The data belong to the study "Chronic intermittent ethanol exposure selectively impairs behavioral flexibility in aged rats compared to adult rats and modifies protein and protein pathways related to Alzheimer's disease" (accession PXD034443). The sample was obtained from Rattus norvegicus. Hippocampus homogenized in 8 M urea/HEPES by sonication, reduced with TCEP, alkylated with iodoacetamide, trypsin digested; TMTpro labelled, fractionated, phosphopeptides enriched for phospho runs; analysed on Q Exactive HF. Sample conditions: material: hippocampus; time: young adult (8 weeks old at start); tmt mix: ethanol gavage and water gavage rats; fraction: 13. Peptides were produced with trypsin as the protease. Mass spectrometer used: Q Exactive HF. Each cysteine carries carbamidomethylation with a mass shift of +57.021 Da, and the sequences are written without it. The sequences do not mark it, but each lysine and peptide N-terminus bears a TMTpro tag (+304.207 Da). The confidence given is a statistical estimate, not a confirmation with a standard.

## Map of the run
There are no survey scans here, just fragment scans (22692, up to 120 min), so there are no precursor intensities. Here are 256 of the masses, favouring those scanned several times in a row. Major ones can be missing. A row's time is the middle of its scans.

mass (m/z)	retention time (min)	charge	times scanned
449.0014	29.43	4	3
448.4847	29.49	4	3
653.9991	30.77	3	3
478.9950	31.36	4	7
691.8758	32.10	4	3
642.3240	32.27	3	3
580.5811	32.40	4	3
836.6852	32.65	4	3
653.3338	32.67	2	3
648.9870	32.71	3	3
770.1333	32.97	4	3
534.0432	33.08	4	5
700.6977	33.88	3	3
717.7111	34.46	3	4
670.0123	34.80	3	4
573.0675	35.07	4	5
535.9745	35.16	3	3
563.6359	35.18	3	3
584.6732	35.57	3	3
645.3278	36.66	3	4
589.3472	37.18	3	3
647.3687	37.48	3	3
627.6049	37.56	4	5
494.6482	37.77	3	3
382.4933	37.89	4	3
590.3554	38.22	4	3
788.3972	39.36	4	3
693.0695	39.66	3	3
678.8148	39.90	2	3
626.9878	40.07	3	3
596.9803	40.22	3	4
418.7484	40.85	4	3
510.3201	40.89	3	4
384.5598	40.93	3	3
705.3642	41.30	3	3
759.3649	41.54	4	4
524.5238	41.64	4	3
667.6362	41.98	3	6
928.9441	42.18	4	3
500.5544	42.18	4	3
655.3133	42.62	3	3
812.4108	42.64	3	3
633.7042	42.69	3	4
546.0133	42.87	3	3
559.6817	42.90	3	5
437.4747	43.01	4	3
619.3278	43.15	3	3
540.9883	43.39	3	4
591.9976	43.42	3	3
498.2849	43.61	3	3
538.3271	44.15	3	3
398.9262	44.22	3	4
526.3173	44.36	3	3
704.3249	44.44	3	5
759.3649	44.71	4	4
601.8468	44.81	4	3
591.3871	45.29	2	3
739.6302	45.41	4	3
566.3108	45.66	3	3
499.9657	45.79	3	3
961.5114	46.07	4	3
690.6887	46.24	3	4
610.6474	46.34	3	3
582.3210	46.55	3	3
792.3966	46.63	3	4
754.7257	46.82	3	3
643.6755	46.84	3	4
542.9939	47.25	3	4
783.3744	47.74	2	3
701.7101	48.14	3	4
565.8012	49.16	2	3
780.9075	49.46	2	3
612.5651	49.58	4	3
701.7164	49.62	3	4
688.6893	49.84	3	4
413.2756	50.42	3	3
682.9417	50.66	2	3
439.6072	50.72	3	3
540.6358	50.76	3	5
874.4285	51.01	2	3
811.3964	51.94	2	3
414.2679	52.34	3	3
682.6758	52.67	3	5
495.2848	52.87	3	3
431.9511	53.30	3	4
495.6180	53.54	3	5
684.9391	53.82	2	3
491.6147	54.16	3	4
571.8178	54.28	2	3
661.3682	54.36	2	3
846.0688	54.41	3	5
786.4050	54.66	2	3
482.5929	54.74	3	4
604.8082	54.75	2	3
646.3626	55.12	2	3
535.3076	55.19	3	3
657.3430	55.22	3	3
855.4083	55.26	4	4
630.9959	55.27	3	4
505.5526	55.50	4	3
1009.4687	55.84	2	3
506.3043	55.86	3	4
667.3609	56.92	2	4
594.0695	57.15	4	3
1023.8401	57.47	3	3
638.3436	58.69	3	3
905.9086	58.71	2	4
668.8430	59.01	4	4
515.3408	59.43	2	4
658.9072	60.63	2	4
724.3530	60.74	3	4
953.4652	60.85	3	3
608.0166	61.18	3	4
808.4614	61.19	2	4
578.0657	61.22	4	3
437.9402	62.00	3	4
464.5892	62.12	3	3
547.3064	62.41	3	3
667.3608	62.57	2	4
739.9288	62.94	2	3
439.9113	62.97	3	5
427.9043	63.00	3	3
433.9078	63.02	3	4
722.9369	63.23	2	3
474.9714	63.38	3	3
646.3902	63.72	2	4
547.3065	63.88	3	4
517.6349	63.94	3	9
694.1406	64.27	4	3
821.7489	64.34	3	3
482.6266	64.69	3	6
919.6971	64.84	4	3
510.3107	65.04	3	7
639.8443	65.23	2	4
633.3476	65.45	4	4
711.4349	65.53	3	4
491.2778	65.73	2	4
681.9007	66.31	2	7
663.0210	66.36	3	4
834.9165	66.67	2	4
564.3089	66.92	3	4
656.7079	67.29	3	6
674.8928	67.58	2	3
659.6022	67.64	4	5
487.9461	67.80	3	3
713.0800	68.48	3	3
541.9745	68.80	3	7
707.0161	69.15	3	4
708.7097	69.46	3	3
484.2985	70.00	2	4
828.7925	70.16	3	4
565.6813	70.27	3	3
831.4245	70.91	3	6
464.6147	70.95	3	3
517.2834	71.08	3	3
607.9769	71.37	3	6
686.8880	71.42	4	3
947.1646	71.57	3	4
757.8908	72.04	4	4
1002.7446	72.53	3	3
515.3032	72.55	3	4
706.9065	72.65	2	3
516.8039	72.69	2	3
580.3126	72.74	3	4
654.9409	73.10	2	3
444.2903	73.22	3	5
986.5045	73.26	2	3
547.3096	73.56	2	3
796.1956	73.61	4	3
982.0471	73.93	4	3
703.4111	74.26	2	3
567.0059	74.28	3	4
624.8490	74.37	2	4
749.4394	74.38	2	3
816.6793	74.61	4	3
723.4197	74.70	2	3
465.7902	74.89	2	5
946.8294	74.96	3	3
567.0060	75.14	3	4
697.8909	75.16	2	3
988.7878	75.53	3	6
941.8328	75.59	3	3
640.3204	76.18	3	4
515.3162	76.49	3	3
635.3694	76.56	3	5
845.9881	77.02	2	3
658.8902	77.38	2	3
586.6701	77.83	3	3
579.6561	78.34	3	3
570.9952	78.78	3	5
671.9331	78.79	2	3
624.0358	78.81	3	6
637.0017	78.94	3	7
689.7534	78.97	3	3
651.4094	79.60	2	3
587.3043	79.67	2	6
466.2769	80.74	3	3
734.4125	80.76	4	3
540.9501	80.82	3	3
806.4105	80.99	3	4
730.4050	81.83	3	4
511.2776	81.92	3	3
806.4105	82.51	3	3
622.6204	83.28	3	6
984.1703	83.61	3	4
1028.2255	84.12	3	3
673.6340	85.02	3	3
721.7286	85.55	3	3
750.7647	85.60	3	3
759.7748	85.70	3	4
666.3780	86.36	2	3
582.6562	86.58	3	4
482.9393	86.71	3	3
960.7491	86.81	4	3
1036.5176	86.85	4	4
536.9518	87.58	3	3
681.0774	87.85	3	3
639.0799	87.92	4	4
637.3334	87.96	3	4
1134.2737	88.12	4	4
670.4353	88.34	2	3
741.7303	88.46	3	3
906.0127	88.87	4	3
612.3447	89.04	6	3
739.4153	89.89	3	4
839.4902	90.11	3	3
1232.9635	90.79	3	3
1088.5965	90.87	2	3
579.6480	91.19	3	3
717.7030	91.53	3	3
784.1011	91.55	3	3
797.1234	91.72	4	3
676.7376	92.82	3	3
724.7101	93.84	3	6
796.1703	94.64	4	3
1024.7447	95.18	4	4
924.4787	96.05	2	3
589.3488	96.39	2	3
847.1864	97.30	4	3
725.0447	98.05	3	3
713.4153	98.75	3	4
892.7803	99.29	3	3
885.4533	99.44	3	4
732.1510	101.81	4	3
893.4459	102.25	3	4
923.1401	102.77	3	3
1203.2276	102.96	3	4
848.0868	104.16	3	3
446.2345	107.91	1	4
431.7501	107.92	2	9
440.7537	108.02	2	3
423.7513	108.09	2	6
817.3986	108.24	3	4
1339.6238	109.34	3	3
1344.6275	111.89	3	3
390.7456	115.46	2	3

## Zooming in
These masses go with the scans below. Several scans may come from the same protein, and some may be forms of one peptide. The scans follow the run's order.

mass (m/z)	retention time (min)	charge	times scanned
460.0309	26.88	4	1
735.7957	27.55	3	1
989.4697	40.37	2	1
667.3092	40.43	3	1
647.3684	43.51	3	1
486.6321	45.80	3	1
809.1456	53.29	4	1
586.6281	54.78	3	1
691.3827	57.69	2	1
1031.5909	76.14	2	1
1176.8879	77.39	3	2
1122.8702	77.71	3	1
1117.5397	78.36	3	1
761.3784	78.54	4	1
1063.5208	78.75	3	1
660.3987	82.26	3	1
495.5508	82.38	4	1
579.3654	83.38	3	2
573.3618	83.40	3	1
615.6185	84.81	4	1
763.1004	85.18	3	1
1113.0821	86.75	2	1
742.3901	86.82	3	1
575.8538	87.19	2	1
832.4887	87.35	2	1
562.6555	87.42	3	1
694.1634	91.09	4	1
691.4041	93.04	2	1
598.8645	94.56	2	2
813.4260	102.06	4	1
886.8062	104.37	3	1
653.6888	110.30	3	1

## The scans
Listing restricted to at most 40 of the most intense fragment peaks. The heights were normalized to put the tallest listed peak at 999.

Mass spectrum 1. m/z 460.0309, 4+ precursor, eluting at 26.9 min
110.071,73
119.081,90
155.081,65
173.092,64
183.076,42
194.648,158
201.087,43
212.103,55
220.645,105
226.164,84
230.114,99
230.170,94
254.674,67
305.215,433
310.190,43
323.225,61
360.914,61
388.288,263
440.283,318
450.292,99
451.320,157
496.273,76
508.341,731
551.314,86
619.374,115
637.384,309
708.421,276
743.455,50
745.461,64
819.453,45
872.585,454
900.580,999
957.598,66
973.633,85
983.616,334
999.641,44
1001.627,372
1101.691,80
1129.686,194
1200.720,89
Leading candidate: KYTQAEGK
Confidence: 0.99
Protein: acylphosphatase (Acyp1, A0A0G2K899)
Ions assigned: b2 (900.58), y2 (508.34), a2 (872.59), whole tag (305.22), b3 (1001.63), b3-H2O (983.62), y3 (637.38), y4 (708.42), b4 (1129.69), y1 (451.32), y3-H2O (619.37), int. TQ (230.11), b5 (1200.72), a3 (973.63), y1++ (226.16), a4 (1101.69), y2++ (254.67), int. AE-CO (173.09), int. TQ-H2O (212.10), y5-NH3 (819.45), int. AE (201.09), y3-H2O++ (310.19), int. AE-H2O (183.08)

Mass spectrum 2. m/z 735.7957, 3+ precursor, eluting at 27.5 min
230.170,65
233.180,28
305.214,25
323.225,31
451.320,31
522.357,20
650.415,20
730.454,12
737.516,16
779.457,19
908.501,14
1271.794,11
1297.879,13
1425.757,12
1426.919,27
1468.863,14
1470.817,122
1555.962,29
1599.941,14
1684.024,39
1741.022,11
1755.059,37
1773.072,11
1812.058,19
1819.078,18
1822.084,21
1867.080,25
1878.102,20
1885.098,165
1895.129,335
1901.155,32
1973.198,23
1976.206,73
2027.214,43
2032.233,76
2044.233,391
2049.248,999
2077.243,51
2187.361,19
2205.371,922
Leading candidate: KKQEEQAK
Confidence: 0.90
Protein: UPF2, regulator of nonsense mediated mRNA decay (Upf2, A0ABK0L3P4)
Ions assigned: p (2205.37), b6 (1684.02), b7 (1755.06), y1 (451.32), b5 (1555.96), b4 (1426.92), whole tag (305.21), y3 (650.42), y2 (522.36), y4 (779.46), b1 (737.52), y5 (908.50), y7 (1468.86), b3 (1297.88)

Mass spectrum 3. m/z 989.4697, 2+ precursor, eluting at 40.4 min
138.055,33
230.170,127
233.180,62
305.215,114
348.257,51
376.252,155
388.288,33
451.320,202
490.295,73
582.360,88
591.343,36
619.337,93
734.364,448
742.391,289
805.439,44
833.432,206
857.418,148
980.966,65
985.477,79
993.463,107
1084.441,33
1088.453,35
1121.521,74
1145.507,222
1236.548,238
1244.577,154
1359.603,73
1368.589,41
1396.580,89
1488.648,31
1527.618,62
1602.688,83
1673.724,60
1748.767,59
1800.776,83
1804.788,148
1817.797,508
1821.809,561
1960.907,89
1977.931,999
Leading candidate: ANEDVCQDCMK
Confidence: 0.99
Protein: Prosaposin (Psap, P10960)
Ions assigned: p (1977.93), b4 (734.36), y3 (742.39), b8 (1236.55), y6 (1145.51), b5 (833.43), y1 (451.32), b1 (376.25), y7 (1244.58), y4 (857.42), whole tag (305.22), b6 (993.46), b3 (619.34), b9 (1396.58), y2 (582.36), y10 (1602.69), y5 (985.48), b7 (1121.52), b2 (490.30), y8 (1359.60), p-NH3++ (980.97), b10 (1527.62), a1 (348.26), a5 (805.44), a9 (1368.59), a3 (591.34), y9 (1488.65)

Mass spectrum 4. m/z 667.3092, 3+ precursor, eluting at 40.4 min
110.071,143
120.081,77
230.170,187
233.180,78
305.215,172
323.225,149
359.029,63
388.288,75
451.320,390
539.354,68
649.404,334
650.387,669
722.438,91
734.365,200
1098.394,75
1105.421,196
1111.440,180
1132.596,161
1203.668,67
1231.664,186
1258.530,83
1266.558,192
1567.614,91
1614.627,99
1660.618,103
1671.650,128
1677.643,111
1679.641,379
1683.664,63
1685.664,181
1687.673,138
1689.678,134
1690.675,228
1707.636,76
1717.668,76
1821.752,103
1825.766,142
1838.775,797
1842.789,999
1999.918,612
Leading candidate: ANEDVCQDCMK and a sodium ion in place of a proton (+21.982 Da), position not fixed by the fragments
Confidence: 0.25
Protein: Prosaposin (Psap, P10960), if the peptide is right
Ions assigned: p (1999.92), y1 (451.32), b4 (734.37), y7 (1266.56), whole tag (305.22), b8 (1258.53)

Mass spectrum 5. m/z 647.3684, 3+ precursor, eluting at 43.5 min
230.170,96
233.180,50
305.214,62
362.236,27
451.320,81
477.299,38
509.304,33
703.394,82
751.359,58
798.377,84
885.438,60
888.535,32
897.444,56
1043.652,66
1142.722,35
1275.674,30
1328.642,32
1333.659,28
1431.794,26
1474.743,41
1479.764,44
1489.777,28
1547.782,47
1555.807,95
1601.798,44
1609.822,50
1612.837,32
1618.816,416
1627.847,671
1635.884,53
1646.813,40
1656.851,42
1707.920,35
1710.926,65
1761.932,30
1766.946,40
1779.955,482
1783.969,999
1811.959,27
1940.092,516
Leading candidate: GFCEVCKK
Confidence: 0.80
Protein: Prosaposin (Psap, P10960), if the peptide is right
Ions assigned: p (1940.09), b4 (798.38), y1 (451.32), y3 (1043.65), whole tag (305.21), b5 (897.44), y4 (1142.72), b2 (509.30), b7 (1489.78), b1 (362.24), y6 (1431.79)

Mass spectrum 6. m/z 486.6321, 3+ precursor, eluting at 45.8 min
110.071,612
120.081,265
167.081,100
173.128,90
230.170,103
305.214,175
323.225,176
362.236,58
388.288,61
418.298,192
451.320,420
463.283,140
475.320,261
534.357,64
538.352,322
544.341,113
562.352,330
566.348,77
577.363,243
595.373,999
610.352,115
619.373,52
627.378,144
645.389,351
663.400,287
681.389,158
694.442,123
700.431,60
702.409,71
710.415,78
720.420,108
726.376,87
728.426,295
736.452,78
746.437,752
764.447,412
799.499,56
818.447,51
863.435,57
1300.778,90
Leading candidate: LGSTTVGSK
Confidence: 0.99
Protein: Serine/threonine-protein kinase MARK1 (Mark1, O08678)
Ions assigned: y3 (595.37), b5-H2O (746.44), y1 (451.32), b5 (764.45), b4-H2O (645.39), b3 (562.35), y2 (538.35), b4 (663.40), b2 (475.32), y3-H2O (577.36), b1 (418.30), whole tag (305.21), y4 (694.44), b3-H2O (544.34), a5 (736.45), a3 (534.36)

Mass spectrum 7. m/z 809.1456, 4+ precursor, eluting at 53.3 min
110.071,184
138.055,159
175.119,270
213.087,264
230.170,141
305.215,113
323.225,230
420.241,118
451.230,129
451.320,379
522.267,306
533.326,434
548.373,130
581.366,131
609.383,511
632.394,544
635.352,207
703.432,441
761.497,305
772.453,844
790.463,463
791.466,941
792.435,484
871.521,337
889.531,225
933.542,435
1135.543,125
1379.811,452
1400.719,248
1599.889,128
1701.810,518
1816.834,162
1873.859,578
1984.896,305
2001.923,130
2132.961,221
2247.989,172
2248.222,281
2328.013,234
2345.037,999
Leading candidate: DLVASVPDMQGDGEDNHTDGDKGPR
Confidence: 0.99
Protein: Dr1-associated corepressor (Drap1, A0JPP1)
Ions assigned: y19 (2345.04), b5-H2O (772.45), y15 (1873.86), b3 (632.39), y13 (1701.81), b5 (790.46), b4 (703.43), y6 (933.54), b2 (533.33), b6-H2O (871.52), y16-NH3 (1984.90), y4 (761.50), y1 (175.12), int. PD (213.09), y10 (1400.72), y19-NH3 (2328.01), b6 (889.53), y17 (2132.96), H immonium (110.07), y18 (2247.99), y14 (1816.83), y16 (2001.92), b1 (420.24), whole tag (305.22)

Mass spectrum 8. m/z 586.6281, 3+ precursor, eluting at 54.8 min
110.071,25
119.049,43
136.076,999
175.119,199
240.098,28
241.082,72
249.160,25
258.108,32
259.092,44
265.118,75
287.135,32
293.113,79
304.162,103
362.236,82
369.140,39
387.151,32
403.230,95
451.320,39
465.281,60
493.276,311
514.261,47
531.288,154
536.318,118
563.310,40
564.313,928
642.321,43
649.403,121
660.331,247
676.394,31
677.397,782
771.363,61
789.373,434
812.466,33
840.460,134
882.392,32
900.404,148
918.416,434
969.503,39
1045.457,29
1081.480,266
Leading candidate: GMALYEEEQVER
Confidence: 0.99
Protein: Rabphilin-3A (Rph3a, P47709)
Ions assigned: Y immonium (136.08), b3 (564.31), b4 (677.40), y6 (789.37), y7 (918.42), b2 (493.28), y8 (1081.48), y5 (660.33), y1 (175.12), y4 (531.29), y7-H2O (900.40), b5 (840.46), a4 (649.40), a3 (536.32), y2 (304.16), y3 (403.23), b1 (362.24), int. YE (293.11), int. YE-CO (265.12), int. EE-H2O (241.08), y6-H2O (771.36), a2 (465.28), y4-NH3 (514.26), int. EE (259.09), y5-H2O (642.32), int. EEQ-H2O (369.14), b6 (969.50), a5 (812.47), int. EEQ (387.15), int. EQ (258.11), y2-NH3 (287.14), int. EQ-H2O (240.10)

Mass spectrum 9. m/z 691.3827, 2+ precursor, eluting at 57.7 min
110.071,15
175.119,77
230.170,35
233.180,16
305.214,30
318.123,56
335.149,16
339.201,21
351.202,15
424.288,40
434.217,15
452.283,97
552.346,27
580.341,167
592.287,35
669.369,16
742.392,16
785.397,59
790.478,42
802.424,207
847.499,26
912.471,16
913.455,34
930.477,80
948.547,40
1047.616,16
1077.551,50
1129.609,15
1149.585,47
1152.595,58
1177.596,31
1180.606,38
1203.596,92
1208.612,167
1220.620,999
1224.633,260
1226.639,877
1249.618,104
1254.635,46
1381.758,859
Leading candidate: FQPLGTVCR
Confidence: 0.99
Protein: ADAM metallopeptidase domain 22 (Adam22, A0A8I5Y6E8)
Ions assigned: p (1381.76), y7 (802.42), b2 (580.34), b1 (452.28), y8 (930.48), y1 (175.12), y7-NH3 (785.40), y2-NH3 (318.12), b4 (790.48), b6 (948.55), a1 (424.29), y5 (592.29), y8-NH3 (913.46), whole tag (305.21), a2 (552.35), b5 (847.50), int. QPL (339.20), y2 (335.15), y8-H2O (912.47), b7 (1047.62), y3 (434.22)

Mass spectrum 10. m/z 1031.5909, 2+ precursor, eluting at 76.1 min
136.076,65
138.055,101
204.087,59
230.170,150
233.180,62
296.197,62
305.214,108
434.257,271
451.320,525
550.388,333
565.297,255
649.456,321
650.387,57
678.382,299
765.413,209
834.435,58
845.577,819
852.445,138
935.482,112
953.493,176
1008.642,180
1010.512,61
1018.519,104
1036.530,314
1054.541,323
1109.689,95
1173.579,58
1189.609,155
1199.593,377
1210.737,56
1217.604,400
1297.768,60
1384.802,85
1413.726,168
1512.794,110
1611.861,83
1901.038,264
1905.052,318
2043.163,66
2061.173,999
Leading candidate: EMLSSTTYPVVVK
Confidence: 0.99
Protein: Synapsin-1 (Syn1, P09951)
Ions assigned: y5 (845.58), y1 (451.32), b8 (1217.60), b8-H2O (1199.59), y2 (550.39), b7 (1054.54), y3 (649.46), b7-H2O (1036.53), b3 (678.38), b1 (434.26), b2 (565.30), b4 (765.41), y6 (1008.64), b6 (953.49), b10 (1413.73), a8 (1189.61), b5 (852.45), b6-H2O (935.48), b11 (1512.79), whole tag (305.21), y7 (1109.69), y10 (1384.80), b12 (1611.86), Y immonium (136.08), int. PVV (296.20), y9 (1297.77), b5-H2O (834.44), a3 (650.39), y8 (1210.74)

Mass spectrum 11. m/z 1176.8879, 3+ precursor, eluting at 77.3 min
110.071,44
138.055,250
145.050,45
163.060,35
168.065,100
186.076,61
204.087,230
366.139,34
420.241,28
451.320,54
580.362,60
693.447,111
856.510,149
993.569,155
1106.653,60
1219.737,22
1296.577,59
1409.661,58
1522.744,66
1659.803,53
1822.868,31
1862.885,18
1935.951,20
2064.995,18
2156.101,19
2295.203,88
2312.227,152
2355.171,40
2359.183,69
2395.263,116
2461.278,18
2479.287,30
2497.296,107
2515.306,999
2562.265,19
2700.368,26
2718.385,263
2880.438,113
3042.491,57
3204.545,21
Leading candidate: DN[+1216.4229]ATEEEILHYLEK
Confidence: 0.90
Protein: Prosaposin (Psap, P10960)
Ions assigned: Y1 (2515.31), Y2 (2718.39), oxonium HexNAc fragment (138.06), oxonium HexNAc (204.09), y5 (993.57), Y0 (2312.23), y4 (856.51), Y3 (2880.44), y3 (693.45), oxonium HexNAc-2H2O (168.07), oxonium HexNAc-H2O (186.08), y6 (1106.65), y2 (580.36), Y4 (3042.49), y1 (451.32), H immonium (110.07), oxonium HexHexNAc (366.14), b1 (420.24), y7 (1219.74), Y5 (3204.55)

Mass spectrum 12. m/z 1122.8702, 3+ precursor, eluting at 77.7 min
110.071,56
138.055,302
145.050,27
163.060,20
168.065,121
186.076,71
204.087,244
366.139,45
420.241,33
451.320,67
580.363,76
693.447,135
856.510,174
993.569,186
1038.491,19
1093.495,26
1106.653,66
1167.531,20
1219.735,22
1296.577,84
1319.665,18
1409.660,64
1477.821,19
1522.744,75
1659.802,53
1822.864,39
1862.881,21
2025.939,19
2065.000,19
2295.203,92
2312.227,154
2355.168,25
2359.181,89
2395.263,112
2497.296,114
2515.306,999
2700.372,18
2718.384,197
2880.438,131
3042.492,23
Leading candidate: DN[+1054.3700]ATEEEILHYLEK
Confidence: 0.90
Protein: Prosaposin (Psap, P10960)
Ions assigned: Y1 (2515.31), oxonium HexNAc fragment (138.06), oxonium HexNAc (204.09), Y2 (2718.38), y5 (993.57), y4 (856.51), Y0 (2312.23), y3 (693.45), Y3 (2880.44), oxonium HexNAc-2H2O (168.07), y2 (580.36), oxonium HexNAc-H2O (186.08), y1 (451.32), y6 (1106.65), H immonium (110.07), oxonium HexHexNAc (366.14), b1 (420.24), b7 (1093.50), Y4 (3042.49), y7 (1219.74), y9 (1477.82), b9 (1319.67)

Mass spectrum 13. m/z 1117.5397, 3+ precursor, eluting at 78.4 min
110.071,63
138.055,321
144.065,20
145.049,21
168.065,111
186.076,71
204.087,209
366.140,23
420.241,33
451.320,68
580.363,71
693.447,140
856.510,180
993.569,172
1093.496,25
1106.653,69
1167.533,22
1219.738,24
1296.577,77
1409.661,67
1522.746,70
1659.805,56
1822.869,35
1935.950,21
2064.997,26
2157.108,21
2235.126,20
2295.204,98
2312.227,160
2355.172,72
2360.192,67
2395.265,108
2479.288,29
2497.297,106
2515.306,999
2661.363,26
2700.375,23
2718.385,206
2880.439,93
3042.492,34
Leading candidate: DN[+1038.3751]ATEEEILHYLEK
Confidence: 0.90
Protein: Prosaposin (Psap, P10960)
Ions assigned: Y1 (2515.31), oxonium HexNAc fragment (138.06), oxonium HexNAc (204.09), Y2 (2718.39), y4 (856.51), y5 (993.57), Y0 (2312.23), y3 (693.45), oxonium HexNAc-2H2O (168.07), Y3 (2880.44), oxonium HexNAc-H2O (186.08), y2 (580.36), y6 (1106.65), y1 (451.32), H immonium (110.07), Y4 (3042.49), b1 (420.24), Y1+Fuc (2661.36), b7 (1093.50), y7 (1219.74), oxonium HexHexNAc (366.14), oxonium HexNAc fragment (144.07)

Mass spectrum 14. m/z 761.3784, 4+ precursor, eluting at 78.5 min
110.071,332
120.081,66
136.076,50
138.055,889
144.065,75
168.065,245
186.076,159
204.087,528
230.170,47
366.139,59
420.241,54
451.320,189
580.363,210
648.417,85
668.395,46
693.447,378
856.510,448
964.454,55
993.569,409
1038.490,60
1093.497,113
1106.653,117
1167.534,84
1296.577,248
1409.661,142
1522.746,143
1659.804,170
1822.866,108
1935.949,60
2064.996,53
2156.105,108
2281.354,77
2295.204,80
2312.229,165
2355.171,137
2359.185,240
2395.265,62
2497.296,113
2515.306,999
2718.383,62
Leading candidate: DN[+730.2644]ATEEEILHYLEK
Confidence: 0.90
Protein: Prosaposin (Psap, P10960)
Ions assigned: Y1 (2515.31), oxonium HexNAc fragment (138.06), oxonium HexNAc (204.09), y4 (856.51), y5 (993.57), y3 (693.45), H immonium (110.07), oxonium HexNAc-2H2O (168.07), y2 (580.36), y1 (451.32), Y0 (2312.23), oxonium HexNAc-H2O (186.08), y6 (1106.65), b7 (1093.50), oxonium HexNAc fragment (144.07), Y2 (2718.38), oxonium HexHexNAc (366.14), b6 (964.45), b1 (420.24), Y immonium (136.08)

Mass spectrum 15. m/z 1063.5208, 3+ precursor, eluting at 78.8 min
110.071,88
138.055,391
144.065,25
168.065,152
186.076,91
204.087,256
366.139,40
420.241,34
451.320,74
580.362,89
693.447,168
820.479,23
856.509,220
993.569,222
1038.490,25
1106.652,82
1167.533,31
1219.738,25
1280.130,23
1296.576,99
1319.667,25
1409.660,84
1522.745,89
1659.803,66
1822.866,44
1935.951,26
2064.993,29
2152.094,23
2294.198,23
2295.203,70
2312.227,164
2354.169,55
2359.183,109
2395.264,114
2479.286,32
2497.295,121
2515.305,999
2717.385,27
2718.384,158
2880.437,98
Leading candidate: DNATEEEILHYLEK plus an N-glycan near 876 Da; its composition is open
Confidence: 0.90
Protein: Prosaposin (Psap, P10960)
Ions assigned: Y1 (2515.31), oxonium HexNAc fragment (138.06), oxonium HexNAc (204.09), y5 (993.57), y4 (856.51), y3 (693.45), Y0 (2312.23), Y2 (2718.38), oxonium HexNAc-2H2O (168.07), Y3 (2880.44), oxonium HexNAc-H2O (186.08), y2 (580.36), H immonium (110.07), y6 (1106.65), y1 (451.32), oxonium HexHexNAc (366.14), b1 (420.24), oxonium HexNAc fragment (144.07), b9 (1319.67), y7 (1219.74)

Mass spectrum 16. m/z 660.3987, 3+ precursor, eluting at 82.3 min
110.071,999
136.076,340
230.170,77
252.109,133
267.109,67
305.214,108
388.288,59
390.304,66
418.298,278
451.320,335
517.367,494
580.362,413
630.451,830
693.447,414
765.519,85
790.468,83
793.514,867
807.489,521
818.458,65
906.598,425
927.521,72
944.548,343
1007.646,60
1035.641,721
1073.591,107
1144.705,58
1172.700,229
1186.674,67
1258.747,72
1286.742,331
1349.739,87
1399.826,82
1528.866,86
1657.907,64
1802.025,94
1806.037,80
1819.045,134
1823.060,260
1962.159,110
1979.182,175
Leading candidate: LVIYLEHNLEK
Confidence: 0.99
Protein: Prosaposin (Psap, P10960)
Ions assigned: H immonium (110.07), b4 (793.51), b3 (630.45), b6 (1035.64), y4 (807.49), b2 (517.37), b5 (906.60), y3 (693.45), y2 (580.36), y5 (944.55), Y immonium (136.08), y1 (451.32), b8 (1286.74), b1 (418.30), b7 (1172.70), p (1979.18), int. HN (252.11), whole tag (305.21), y6 (1073.59), y8 (1349.74), b10 (1528.87), a4 (765.52), y4-NH3 (790.47), b9 (1399.83), a8 (1258.75), y5-NH3 (927.52), y7 (1186.67), int. EH (267.11), a1 (390.30), a6 (1007.65), a7 (1144.71)

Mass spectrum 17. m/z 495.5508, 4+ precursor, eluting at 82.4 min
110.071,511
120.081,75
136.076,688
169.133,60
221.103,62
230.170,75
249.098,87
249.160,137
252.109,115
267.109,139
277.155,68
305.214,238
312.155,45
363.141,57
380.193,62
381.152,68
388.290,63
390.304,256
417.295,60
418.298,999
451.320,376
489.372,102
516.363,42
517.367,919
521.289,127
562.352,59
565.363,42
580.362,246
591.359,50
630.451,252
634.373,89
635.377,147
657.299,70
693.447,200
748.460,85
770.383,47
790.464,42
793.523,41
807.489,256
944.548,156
The same neutral mass as scan 16, in a different charge state and at about the same time. Recurring here: scan 16's b1, b2, b3, y1, y2, y3, y4 and y5.
Leading candidate: LVIYLEHNLEK
Confidence: 0.99
Protein: Prosaposin (Psap, P10960)
Ions assigned: b1 (418.30), b2 (517.37), Y immonium (136.08), H immonium (110.07), y1 (451.32), a1 (390.30), y4 (807.49), b3 (630.45), y2 (580.36), whole tag (305.21), y3 (693.45), y5 (944.55), int. EH (267.11), int. IY-CO (249.16), int. HN (252.11), a2 (489.37), int. EH-H2O (249.10), int. EHN (381.15), int. IY (277.16), int. LEH (380.19), y2-H2O (562.35), int. EHN-H2O (363.14), y4-NH3 (790.46)

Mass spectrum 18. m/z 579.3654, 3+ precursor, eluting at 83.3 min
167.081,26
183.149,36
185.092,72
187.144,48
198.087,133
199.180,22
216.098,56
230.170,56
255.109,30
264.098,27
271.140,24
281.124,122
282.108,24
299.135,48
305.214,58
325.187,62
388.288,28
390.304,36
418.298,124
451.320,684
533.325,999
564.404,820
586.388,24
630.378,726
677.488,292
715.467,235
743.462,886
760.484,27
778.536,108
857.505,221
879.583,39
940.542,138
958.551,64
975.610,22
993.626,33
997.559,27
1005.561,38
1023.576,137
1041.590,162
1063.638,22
Leading candidate: LDPINTTLLK
Confidence: 0.99
Protein: Protein NDRG3 (Ndrg3, Q6AYR2)
Ions assigned: b2 (533.33), b4 (743.46), y2 (564.40), b3 (630.38), y1 (451.32), y3 (677.49), a4 (715.47), b5 (857.51), b7-H2O (1041.59), b6-H2O (940.54), int. NT-H2O (198.09), b1 (418.30), y4 (778.54), b6 (958.55), int. PIN (325.19), whole tag (305.21), int. NT (216.10), y5 (879.58), a1 (390.30), y6 (993.63), y6-H2O (975.61)

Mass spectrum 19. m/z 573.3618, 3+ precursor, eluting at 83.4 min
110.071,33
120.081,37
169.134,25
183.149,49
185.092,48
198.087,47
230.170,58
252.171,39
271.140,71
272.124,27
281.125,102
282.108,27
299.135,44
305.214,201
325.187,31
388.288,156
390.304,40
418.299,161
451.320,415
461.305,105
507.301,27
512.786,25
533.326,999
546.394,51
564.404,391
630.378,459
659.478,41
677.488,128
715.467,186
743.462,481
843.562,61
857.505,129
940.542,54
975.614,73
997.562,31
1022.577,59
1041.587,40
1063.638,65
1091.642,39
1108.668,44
Against scan 18, the neutral mass is about 18.01 Da lighter. Recurring here: scan 18's b1, b2, b3, b4, b5, y1, y2 and y3. Shifted by that mass: that scan's b6 to 940.54, y6 to 975.61.
Leading candidate: LDPINT[-18.0106]TLLK
Confidence: 0.60
Close rivals: LDPINTT[-18.0106]LLK (prob. 0.25)
The site of the modification is ambiguous.
Protein: Protein NDRG3 (Ndrg3, Q6AYR2)
Ions assigned under the best match: b2 (533.33), b4 (743.46), b3 (630.38), y1 (451.32), y2 (564.40), whole tag (305.21), a4 (715.47), b1 (418.30), b5 (857.51), y3 (677.49), int. NT[-18.0106]T-H2O (281.13), y6 (975.61), y5-H2O (843.56), b6 (940.54), y2-H2O (546.39), int. T[-18.0106]T (185.09), int. NT[-18.0106] (198.09), int. NT[-18.0106]T (299.14), y3-H2O (659.48), b7 (1041.59), a1 (390.30), int. PIN (325.19)

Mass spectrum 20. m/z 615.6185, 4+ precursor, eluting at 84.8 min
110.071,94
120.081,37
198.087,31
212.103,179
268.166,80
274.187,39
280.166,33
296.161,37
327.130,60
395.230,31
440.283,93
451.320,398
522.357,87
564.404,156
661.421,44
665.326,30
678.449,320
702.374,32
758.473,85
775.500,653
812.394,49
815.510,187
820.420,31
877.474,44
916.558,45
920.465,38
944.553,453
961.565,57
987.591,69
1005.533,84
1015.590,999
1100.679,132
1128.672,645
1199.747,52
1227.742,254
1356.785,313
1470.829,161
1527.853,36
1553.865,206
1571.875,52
Leading candidate: FILHEALVENTIPNIK
Confidence: 0.99
Protein: Opioid growth factor receptor-like protein 1 (Ogfrl1, Q4KLH3)
Ions assigned: b6 (1015.59), y4 (775.50), b7 (1128.67), b5 (944.55), y1 (451.32), b3 (678.45), b9 (1356.79), b8 (1227.74), b11-H2O (1553.87), b4 (815.51), int. PN (212.10), b10 (1470.83), y2 (564.40), a7 (1100.68), H immonium (110.07), y4-NH3 (758.47), a6 (987.59), b11 (1571.88), a8 (1199.75), a5 (916.56), y3-NH3 (661.42), F immonium (120.08)

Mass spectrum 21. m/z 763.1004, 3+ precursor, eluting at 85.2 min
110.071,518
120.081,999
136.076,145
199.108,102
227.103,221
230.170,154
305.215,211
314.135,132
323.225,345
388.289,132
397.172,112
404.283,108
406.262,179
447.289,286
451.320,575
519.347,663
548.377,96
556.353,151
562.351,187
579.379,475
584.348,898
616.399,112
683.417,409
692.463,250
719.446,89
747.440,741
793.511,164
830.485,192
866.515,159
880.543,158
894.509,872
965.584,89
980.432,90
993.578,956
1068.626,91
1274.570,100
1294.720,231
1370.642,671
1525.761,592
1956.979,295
Leading candidate: TIPMFVPESTSTLQK
Confidence: 0.99
Protein: B9 domain-containing protein 1 (B9d1, P0C5J2)
Ions assigned: F immonium (120.08), b6 (993.58), b5 (894.51), b4 (747.44), b2 (519.35), y1 (451.32), y2 (579.38), y3 (692.46), y9 (1294.72), int. PE (227.10), whole tag (305.22), y2-NH3 (562.35), b1 (406.26), y4 (793.51), a5 (866.52), y5 (880.54), int. PES (314.14), b3 (616.40), int. PE-CO (199.11), y7 (1068.63), a6 (965.58), a4 (719.45)

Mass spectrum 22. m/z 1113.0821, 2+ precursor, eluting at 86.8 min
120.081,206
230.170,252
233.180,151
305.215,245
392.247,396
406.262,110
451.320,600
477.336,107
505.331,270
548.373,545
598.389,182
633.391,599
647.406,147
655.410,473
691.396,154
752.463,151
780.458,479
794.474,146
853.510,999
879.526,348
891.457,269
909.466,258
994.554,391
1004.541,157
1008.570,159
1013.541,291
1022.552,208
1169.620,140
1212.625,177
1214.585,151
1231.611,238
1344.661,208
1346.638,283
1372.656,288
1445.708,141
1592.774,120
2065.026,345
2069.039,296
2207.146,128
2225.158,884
Leading candidate: SIQFVDW[+31.9898]CPTGFK
Confidence: 0.90
Protein: Tubulin alpha-1B chain (Tuba1b, Q6P9V9) (or a close relative)
Ions assigned: y5 (853.51), p (2225.16), y1 (451.32), b3 (633.39), b4 (780.46), y3 (655.41), b1 (392.25), b6 (994.55), b5 (879.53), y6 (1013.54), b8 (1372.66), y8 (1346.64), b2 (505.33), whole tag (305.22), y7 (1231.61), a8 (1344.66), F immonium (120.08), y2 (598.39), b7 (1212.63), a4 (752.46), y7-NH3 (1214.59), y9 (1445.71), y10 (1592.77), a2 (477.34)

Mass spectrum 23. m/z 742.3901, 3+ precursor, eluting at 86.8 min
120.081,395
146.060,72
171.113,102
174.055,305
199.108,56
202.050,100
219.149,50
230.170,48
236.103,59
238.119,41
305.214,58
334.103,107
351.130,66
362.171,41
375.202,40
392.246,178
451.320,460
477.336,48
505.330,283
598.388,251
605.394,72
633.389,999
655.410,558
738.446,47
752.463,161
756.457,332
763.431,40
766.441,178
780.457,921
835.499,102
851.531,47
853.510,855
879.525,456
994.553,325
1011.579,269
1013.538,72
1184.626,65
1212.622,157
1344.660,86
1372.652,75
Same neutral mass as scan 22, in a different charge state and at about the same time. The peaks in common include that scan's b6, b7, b8, y1, y2, y3, y5 and y6.
Leading candidate: SIQFVDW[+31.9898]CPTGFK
Confidence: 0.90
Protein: Tubulin alpha-1B chain (Tuba1b, Q6P9V9) (or a close relative)
Ions assigned: b3 (633.39), b4 (780.46), y5 (853.51), y3 (655.41), y1 (451.32), b5 (879.53), F immonium (120.08), y4 (756.46), b6 (994.55), b2 (505.33), y2 (598.39), b1 (392.25), a4 (752.46), b7 (1212.62), int. DW[+31.9898] (334.10), int. PT-CO (171.11), y5-H2O (835.50), a8 (1344.66), b8 (1372.65), y6 (1013.54), a3 (605.39), a7 (1184.63), whole tag (305.21), int. PT (199.11), a2 (477.34), a5 (851.53), y4-H2O (738.45), int. FVD (362.17), b4-NH3 (763.43), int. QFV (375.20)

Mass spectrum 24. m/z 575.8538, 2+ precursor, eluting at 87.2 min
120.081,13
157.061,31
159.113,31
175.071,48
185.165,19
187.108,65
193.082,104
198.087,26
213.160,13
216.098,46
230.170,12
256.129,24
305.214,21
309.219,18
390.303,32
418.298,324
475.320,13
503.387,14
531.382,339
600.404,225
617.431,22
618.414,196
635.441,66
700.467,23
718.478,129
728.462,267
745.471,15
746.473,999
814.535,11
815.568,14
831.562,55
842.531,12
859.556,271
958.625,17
Leading candidate: LISQIVSS
Confidence: 0.99
Protein: Tubulin alpha-1B chain (Tuba1b, Q6P9V9) (or a close relative)
Ions assigned: b4 (746.47), b2 (531.38), b1 (418.30), b5 (859.56), b4-H2O (728.46), b3-H2O (600.40), b3 (618.41), a4 (718.48), y2 (193.08), int. VS (187.11), a5 (831.56), y2-H2O (175.07), int. SQ (216.10), a1 (390.30), int. VS-CO (159.11), int. SQ-H2O (198.09), whole tag (305.21), int. IV-CO (185.17), b6 (958.63), a2 (503.39), int. IV (213.16), b5-NH3 (842.53)

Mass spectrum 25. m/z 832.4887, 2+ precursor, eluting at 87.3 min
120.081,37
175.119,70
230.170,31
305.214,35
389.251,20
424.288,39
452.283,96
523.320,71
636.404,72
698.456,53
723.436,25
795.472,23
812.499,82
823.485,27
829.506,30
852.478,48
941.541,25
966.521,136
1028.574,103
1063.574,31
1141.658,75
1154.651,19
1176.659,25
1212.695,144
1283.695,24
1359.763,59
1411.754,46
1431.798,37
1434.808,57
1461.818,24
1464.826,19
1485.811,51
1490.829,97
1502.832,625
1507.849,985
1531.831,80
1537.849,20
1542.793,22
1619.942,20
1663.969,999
Leading candidate: FAISENPLVTLR
Confidence: 0.99
Protein: ADAM metallopeptidase domain 22 (Adam22, A0A8I5Y6E8)
Ions assigned: p (1663.97), y11 (1212.70), b6 (966.52), y9 (1028.57), b1 (452.28), y7 (812.50), y10 (1141.66), b3 (636.40), b2 (523.32), y1 (175.12), y6 (698.46), b5 (852.48), a1 (424.29), F immonium (120.08), whole tag (305.21), b7 (1063.57), p-H2O++ (823.49), y8 (941.54), b8 (1176.66), b4 (723.44), y7-NH3 (795.47), y3 (389.25)

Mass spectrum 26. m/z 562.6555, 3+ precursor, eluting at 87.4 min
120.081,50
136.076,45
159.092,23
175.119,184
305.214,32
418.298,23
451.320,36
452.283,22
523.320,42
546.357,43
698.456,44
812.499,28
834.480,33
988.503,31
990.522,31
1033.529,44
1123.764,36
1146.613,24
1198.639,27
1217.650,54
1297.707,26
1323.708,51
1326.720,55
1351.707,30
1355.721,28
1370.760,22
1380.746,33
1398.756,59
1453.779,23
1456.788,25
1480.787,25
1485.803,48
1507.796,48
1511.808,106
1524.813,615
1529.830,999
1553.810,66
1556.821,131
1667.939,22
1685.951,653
Relative to scan 25, this peptide measures about 21.98 Da heavier. The peaks in common include that scan's b1, b2, y1, y6 and y7. Moved by the same mass: scan 25's b6 to 988.50, b8 to 1198.64.
Leading candidate: FAISENPLVTLR, carrying a sodium ion in place of a proton (+21.982 Da) at an undetermined site
Confidence: 0.90
Protein: ADAM metallopeptidase domain 22 (Adam22, A0A8I5Y6E8)
Ions assigned: p (1685.95), y1 (175.12), b10 (1398.76), y11-NH3 (1217.65), F immonium (120.08), y9-NH3 (1033.53), y6 (698.46), b2 (523.32), b10-H2O (1380.75), whole tag (305.21), b6 (988.50), y7 (812.50), b8 (1198.64), b9 (1297.71), y10-NH3 (1146.61), b1 (452.28), a10 (1370.76)

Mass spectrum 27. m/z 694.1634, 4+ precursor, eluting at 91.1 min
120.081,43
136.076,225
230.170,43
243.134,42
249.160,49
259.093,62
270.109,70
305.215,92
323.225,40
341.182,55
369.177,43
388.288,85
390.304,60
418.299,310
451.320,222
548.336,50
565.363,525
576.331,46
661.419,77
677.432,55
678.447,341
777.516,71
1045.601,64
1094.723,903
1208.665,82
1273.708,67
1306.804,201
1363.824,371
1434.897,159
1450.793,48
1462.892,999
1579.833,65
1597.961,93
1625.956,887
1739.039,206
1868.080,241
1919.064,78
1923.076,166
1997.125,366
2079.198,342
Leading candidate: IPFKPDGVYIEEVLNK
Confidence: 0.99
Protein: Opioid growth factor receptor-like protein 1 (Ogfrl1, Q4KLH3)
Ions assigned: b8 (1462.89), b4 (1094.72), b9 (1625.96), y2 (565.36), b7 (1363.82), b12 (1997.13), y3 (678.45), b1 (418.30), b11 (1868.08), Y immonium (136.08), y1 (451.32), b10 (1739.04), b6 (1306.80), a8 (1434.90), a9 (1597.96), whole tag (305.22), y3-NH3 (661.42), y4 (777.52), int. PDG (270.11), int. EE (259.09), a1 (390.30), int. PFK (677.43), y2-NH3 (548.34), int. PDGV (369.18), F immonium (120.08), int. IE (243.13)

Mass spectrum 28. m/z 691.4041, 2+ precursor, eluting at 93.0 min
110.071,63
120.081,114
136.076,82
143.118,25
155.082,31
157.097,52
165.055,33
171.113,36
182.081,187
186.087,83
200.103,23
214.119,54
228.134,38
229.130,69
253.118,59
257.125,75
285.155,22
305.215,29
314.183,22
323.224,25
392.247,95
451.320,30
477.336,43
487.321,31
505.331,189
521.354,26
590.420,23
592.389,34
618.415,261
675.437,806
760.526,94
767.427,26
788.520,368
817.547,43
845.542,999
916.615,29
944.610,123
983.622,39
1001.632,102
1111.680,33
Leading candidate: SIIGIGVGAGAY
Confidence: 0.99
Protein: Protein NDRG3 (Ndrg3, Q6AYR2)
Ions assigned: b6 (845.54), b4 (675.44), b5 (788.52), b3 (618.42), b2 (505.33), y1 (182.08), b7 (944.61), b8 (1001.63), b1 (392.25), a5 (760.53), int. GAG (186.09), Y immonium (136.08), int. GAGA (257.13), y2 (253.12), int. GVG (214.12), int. GV (157.10), a6 (817.55), a2 (477.34), b8-H2O (983.62), int. GIG (228.13), int. IG (171.11), b10-H2O (1111.68), b2-H2O (487.32), a7 (916.62), whole tag (305.22), int. IG-CO (143.12), int. AGA (200.10), a3 (590.42), int. GVGA (285.16)

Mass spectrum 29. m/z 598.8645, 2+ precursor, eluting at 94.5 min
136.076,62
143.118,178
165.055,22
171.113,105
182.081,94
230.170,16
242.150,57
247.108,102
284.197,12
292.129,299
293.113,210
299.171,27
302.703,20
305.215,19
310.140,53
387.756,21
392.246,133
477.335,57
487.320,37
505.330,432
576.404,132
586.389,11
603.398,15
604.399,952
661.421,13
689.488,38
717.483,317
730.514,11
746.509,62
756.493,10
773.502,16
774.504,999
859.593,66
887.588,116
Leading candidate: SLVIGLQY
Confidence: 0.99
Protein: Synapsin-1 (Syn1, P09951) (or a close relative)
Ions assigned: b5 (774.50), b3 (604.40), b2 (505.33), b4 (717.48), y2-H2O (292.13), y2-NH3 (293.11), int. IG-CO (143.12), b1 (392.25), a3 (576.40), b6 (887.59), int. IG (171.11), y1 (182.08), a6 (859.59), Y immonium (136.08), a5 (746.51), a2 (477.34), int. LQ (242.15), y2 (310.14), a4 (689.49), b2-H2O (487.32), int. GLQ (299.17), whole tag (305.22), int. IGL (284.20), b3-H2O (586.39), b5-H2O (756.49)

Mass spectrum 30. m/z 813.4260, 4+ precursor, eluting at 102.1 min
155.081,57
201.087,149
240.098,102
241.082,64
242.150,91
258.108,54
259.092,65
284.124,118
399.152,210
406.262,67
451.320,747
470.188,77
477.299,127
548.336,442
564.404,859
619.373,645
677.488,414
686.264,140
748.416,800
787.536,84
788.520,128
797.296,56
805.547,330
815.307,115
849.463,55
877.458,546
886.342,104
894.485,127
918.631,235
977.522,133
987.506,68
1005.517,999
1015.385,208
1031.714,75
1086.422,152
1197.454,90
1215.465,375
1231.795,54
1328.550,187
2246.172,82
Leading candidate: TAAAEEQPGEDATDEAEAEIIQLLK
Confidence: 0.99
Protein: Tetratricopeptide repeat protein 19, mitochondrial (Ttc19, D4A6D7)
Ions assigned: b7 (1005.52), y2 (564.40), b5 (748.42), y1 (451.32), b4 (619.37), b6 (877.46), b3 (548.34), y3 (677.49), y4 (805.55), y5 (918.63), int. PGED (399.15), int. AE (201.09), a7 (977.52), y4-NH3 (788.52), b2 (477.30), int. PGE (284.12), int. EQ-H2O (240.10), int. IQ (242.15), y4-H2O (787.54), y18 (2246.17), int. PGEDA (470.19), y6 (1031.71), b7-H2O (987.51), b1 (406.26), int. EE (259.09), int. EE-H2O (241.08), int. PG (155.08), a6 (849.46), int. EQ (258.11), y8 (1231.80)

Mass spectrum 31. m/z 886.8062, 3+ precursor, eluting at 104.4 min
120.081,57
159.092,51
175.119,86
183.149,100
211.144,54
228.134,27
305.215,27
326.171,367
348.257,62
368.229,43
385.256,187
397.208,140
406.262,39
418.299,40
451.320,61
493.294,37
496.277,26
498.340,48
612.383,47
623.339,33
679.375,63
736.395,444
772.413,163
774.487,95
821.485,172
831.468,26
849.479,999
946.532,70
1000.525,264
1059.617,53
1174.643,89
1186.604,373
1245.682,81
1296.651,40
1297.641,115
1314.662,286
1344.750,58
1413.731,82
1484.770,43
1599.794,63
Leading candidate: TSWGLPIDAVQWDICNLPLR
Confidence: 0.99
Protein: THUMP domain containing 3 (Thumpd3, A0A8I6A2Z6)
Ions assigned: b5 (849.48), b4 (736.40), y9 (1186.60), int. PID (326.17), y10 (1314.66), y8 (1000.53), y3 (385.26), a5 (821.49), y6 (772.41), int. PIDA (397.21), y10-NH3 (1297.64), int. LP-CO (183.15), b8 (1174.64), y1 (175.12), y11 (1413.73), b9 (1245.68), b6 (946.53), b3 (679.38), y13 (1599.79), b10 (1344.75), int. LP (211.14), b7 (1059.62), W immonium (159.09), y4 (498.34), y5 (612.38), y12 (1484.77), y3-NH3 (368.23), y10-H2O (1296.65), b1 (406.26), b2 (493.29), whole tag (305.22), int. VQ (228.13), b5-H2O (831.47), int. PIDAV (496.28)

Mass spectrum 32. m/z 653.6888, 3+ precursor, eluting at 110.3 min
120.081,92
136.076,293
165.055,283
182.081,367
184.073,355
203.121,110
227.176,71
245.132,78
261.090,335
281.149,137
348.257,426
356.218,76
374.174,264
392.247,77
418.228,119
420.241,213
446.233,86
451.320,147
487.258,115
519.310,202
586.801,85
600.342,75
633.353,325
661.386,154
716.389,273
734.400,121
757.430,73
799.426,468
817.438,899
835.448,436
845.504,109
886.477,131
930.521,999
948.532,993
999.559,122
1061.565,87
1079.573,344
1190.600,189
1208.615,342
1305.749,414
Leading candidate: DVNTTIMELLIMVY
Confidence: 0.99
Protein: Phosphoribosyl pyrophosphate synthase-associated protein 2 (Prpsap2, O08618)
Ions assigned: b6-H2O (930.52), b6 (948.53), b5-H2O (817.44), b5 (835.45), y1 (182.08), b7 (1079.57), b8 (1208.62), int. ME (261.09), b3 (633.35), Y immonium (136.08), b4-H2O (716.39), int. IME (374.17), b1 (420.24), b2 (519.31), b8-H2O (1190.60), y2 (281.15), b4 (734.40), int. IMEL (487.26), b7-H2O (1061.57), int. IM (245.13), a1 (392.25), int. ELL (356.22), int. LL (227.18)

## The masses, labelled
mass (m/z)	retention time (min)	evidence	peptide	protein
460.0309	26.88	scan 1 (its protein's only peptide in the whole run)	KYTQAEGK	Acyp1 (rests on one peptide)
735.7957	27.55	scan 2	KKQEEQAK	Upf2
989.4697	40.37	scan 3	ANEDVCQDCMK	Psap
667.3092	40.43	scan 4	ANEDVCQDCMK and a sodium ion in place of a proton (+21.982 Da), position not fixed by the fragments (only a guess)	Psap, if the peptide is right
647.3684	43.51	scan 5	GFCEVCKK (uncertain)	Psap, if the peptide is right
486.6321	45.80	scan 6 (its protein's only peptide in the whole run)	LGSTTVGSK	Mark1 (rests on one peptide)
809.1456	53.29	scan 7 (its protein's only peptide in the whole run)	DLVASVPDMQGDGEDNHTDGDKGPR	Drap1 (rests on one peptide)
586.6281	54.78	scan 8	GMALYEEEQVER	Rph3a
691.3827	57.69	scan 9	FQPLGTVCR	Adam22
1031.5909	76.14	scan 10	EMLSSTTYPVVVK	Syn1
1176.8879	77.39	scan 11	DN[+1216.4229]ATEEEILHYLEK	Psap
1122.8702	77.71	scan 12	DN[+1054.3700]ATEEEILHYLEK	Psap
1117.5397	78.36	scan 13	DN[+1038.3751]ATEEEILHYLEK	Psap
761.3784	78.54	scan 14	DN[+730.2644]ATEEEILHYLEK	Psap
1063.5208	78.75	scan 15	DNATEEEILHYLEK with an N-glycan of about 876 Da, composition not settled	Psap
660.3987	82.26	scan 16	LVIYLEHNLEK	Psap
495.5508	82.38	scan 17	LVIYLEHNLEK	Psap
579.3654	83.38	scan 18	LDPINTTLLK	Ndrg3
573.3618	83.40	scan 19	LDPINT[-18.0106]TLLK (site uncertain)	Ndrg3
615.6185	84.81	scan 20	FILHEALVENTIPNIK	Ogfrl1
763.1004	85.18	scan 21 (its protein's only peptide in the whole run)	TIPMFVPESTSTLQK	B9d1 (rests on one peptide)
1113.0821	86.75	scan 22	SIQFVDW[+31.9898]CPTGFK	Tuba1b (or a close relative)
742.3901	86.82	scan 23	SIQFVDW[+31.9898]CPTGFK	Tuba1b (or a close relative)
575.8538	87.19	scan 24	LISQIVSS	Tuba1b (or a close relative)
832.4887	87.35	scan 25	FAISENPLVTLR	Adam22
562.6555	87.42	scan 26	FAISENPLVTLR and a sodium ion in place of a proton (+21.982 Da), position not fixed by the fragments	Adam22
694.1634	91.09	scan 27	IPFKPDGVYIEEVLNK	Ogfrl1
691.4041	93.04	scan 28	SIIGIGVGAGAY	Ndrg3
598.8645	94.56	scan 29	SLVIGLQY	Syn1 (or a close relative)
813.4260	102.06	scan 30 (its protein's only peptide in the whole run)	TAAAEEQPGEDATDEAEAEIIQLLK	Ttc19 (rests on one peptide)
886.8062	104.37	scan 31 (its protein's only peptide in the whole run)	TSWGLPIDAVQWDICNLPLR	Thumpd3 (rests on one peptide)
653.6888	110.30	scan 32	DVNTTIMELLIMVY	Prpsap2

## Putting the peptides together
- Scans 3, 11, 12, 13, 14, 15, 16 and 17: 3 peptides of Prosaposin (Psap, P10960). These scans cover residues 79-92, 192-202 and 445-455 of its 554 residues. Scans 4 and 5 may belong here too.
- Scans 9, 25 and 26: 2 peptides of ADAM metallopeptidase domain 22 (Adam22, A0A8I5Y6E8). These scans cover residues 296-307 and 493-501 of its 967 residues.
- Scans 10 and 29: 2 peptides of Synapsin-1 (Syn1, P09951). These scans cover residues 200-207 and 257-269 of its 704 residues. 1 of the peptides could also come from a close relative.
- Scans 18, 19 and 28: 2 peptides of Protein NDRG3 (Ndrg3, Q6AYR2). These scans cover residues 131-142 and 277-286 of its 375 residues.
- Scans 20 and 27: 2 peptides of Opioid growth factor receptor-like protein 1 (Ogfrl1, Q4KLH3). These scans cover residues 129-144 and 262-277 of its 465 residues.
- Scans 22, 23 and 24: 2 peptides of Tubulin alpha-1B chain (Tuba1b, Q6P9V9). These scans cover residues 230-237 and 340-352 of its 451 residues. Each could also come from a close relative.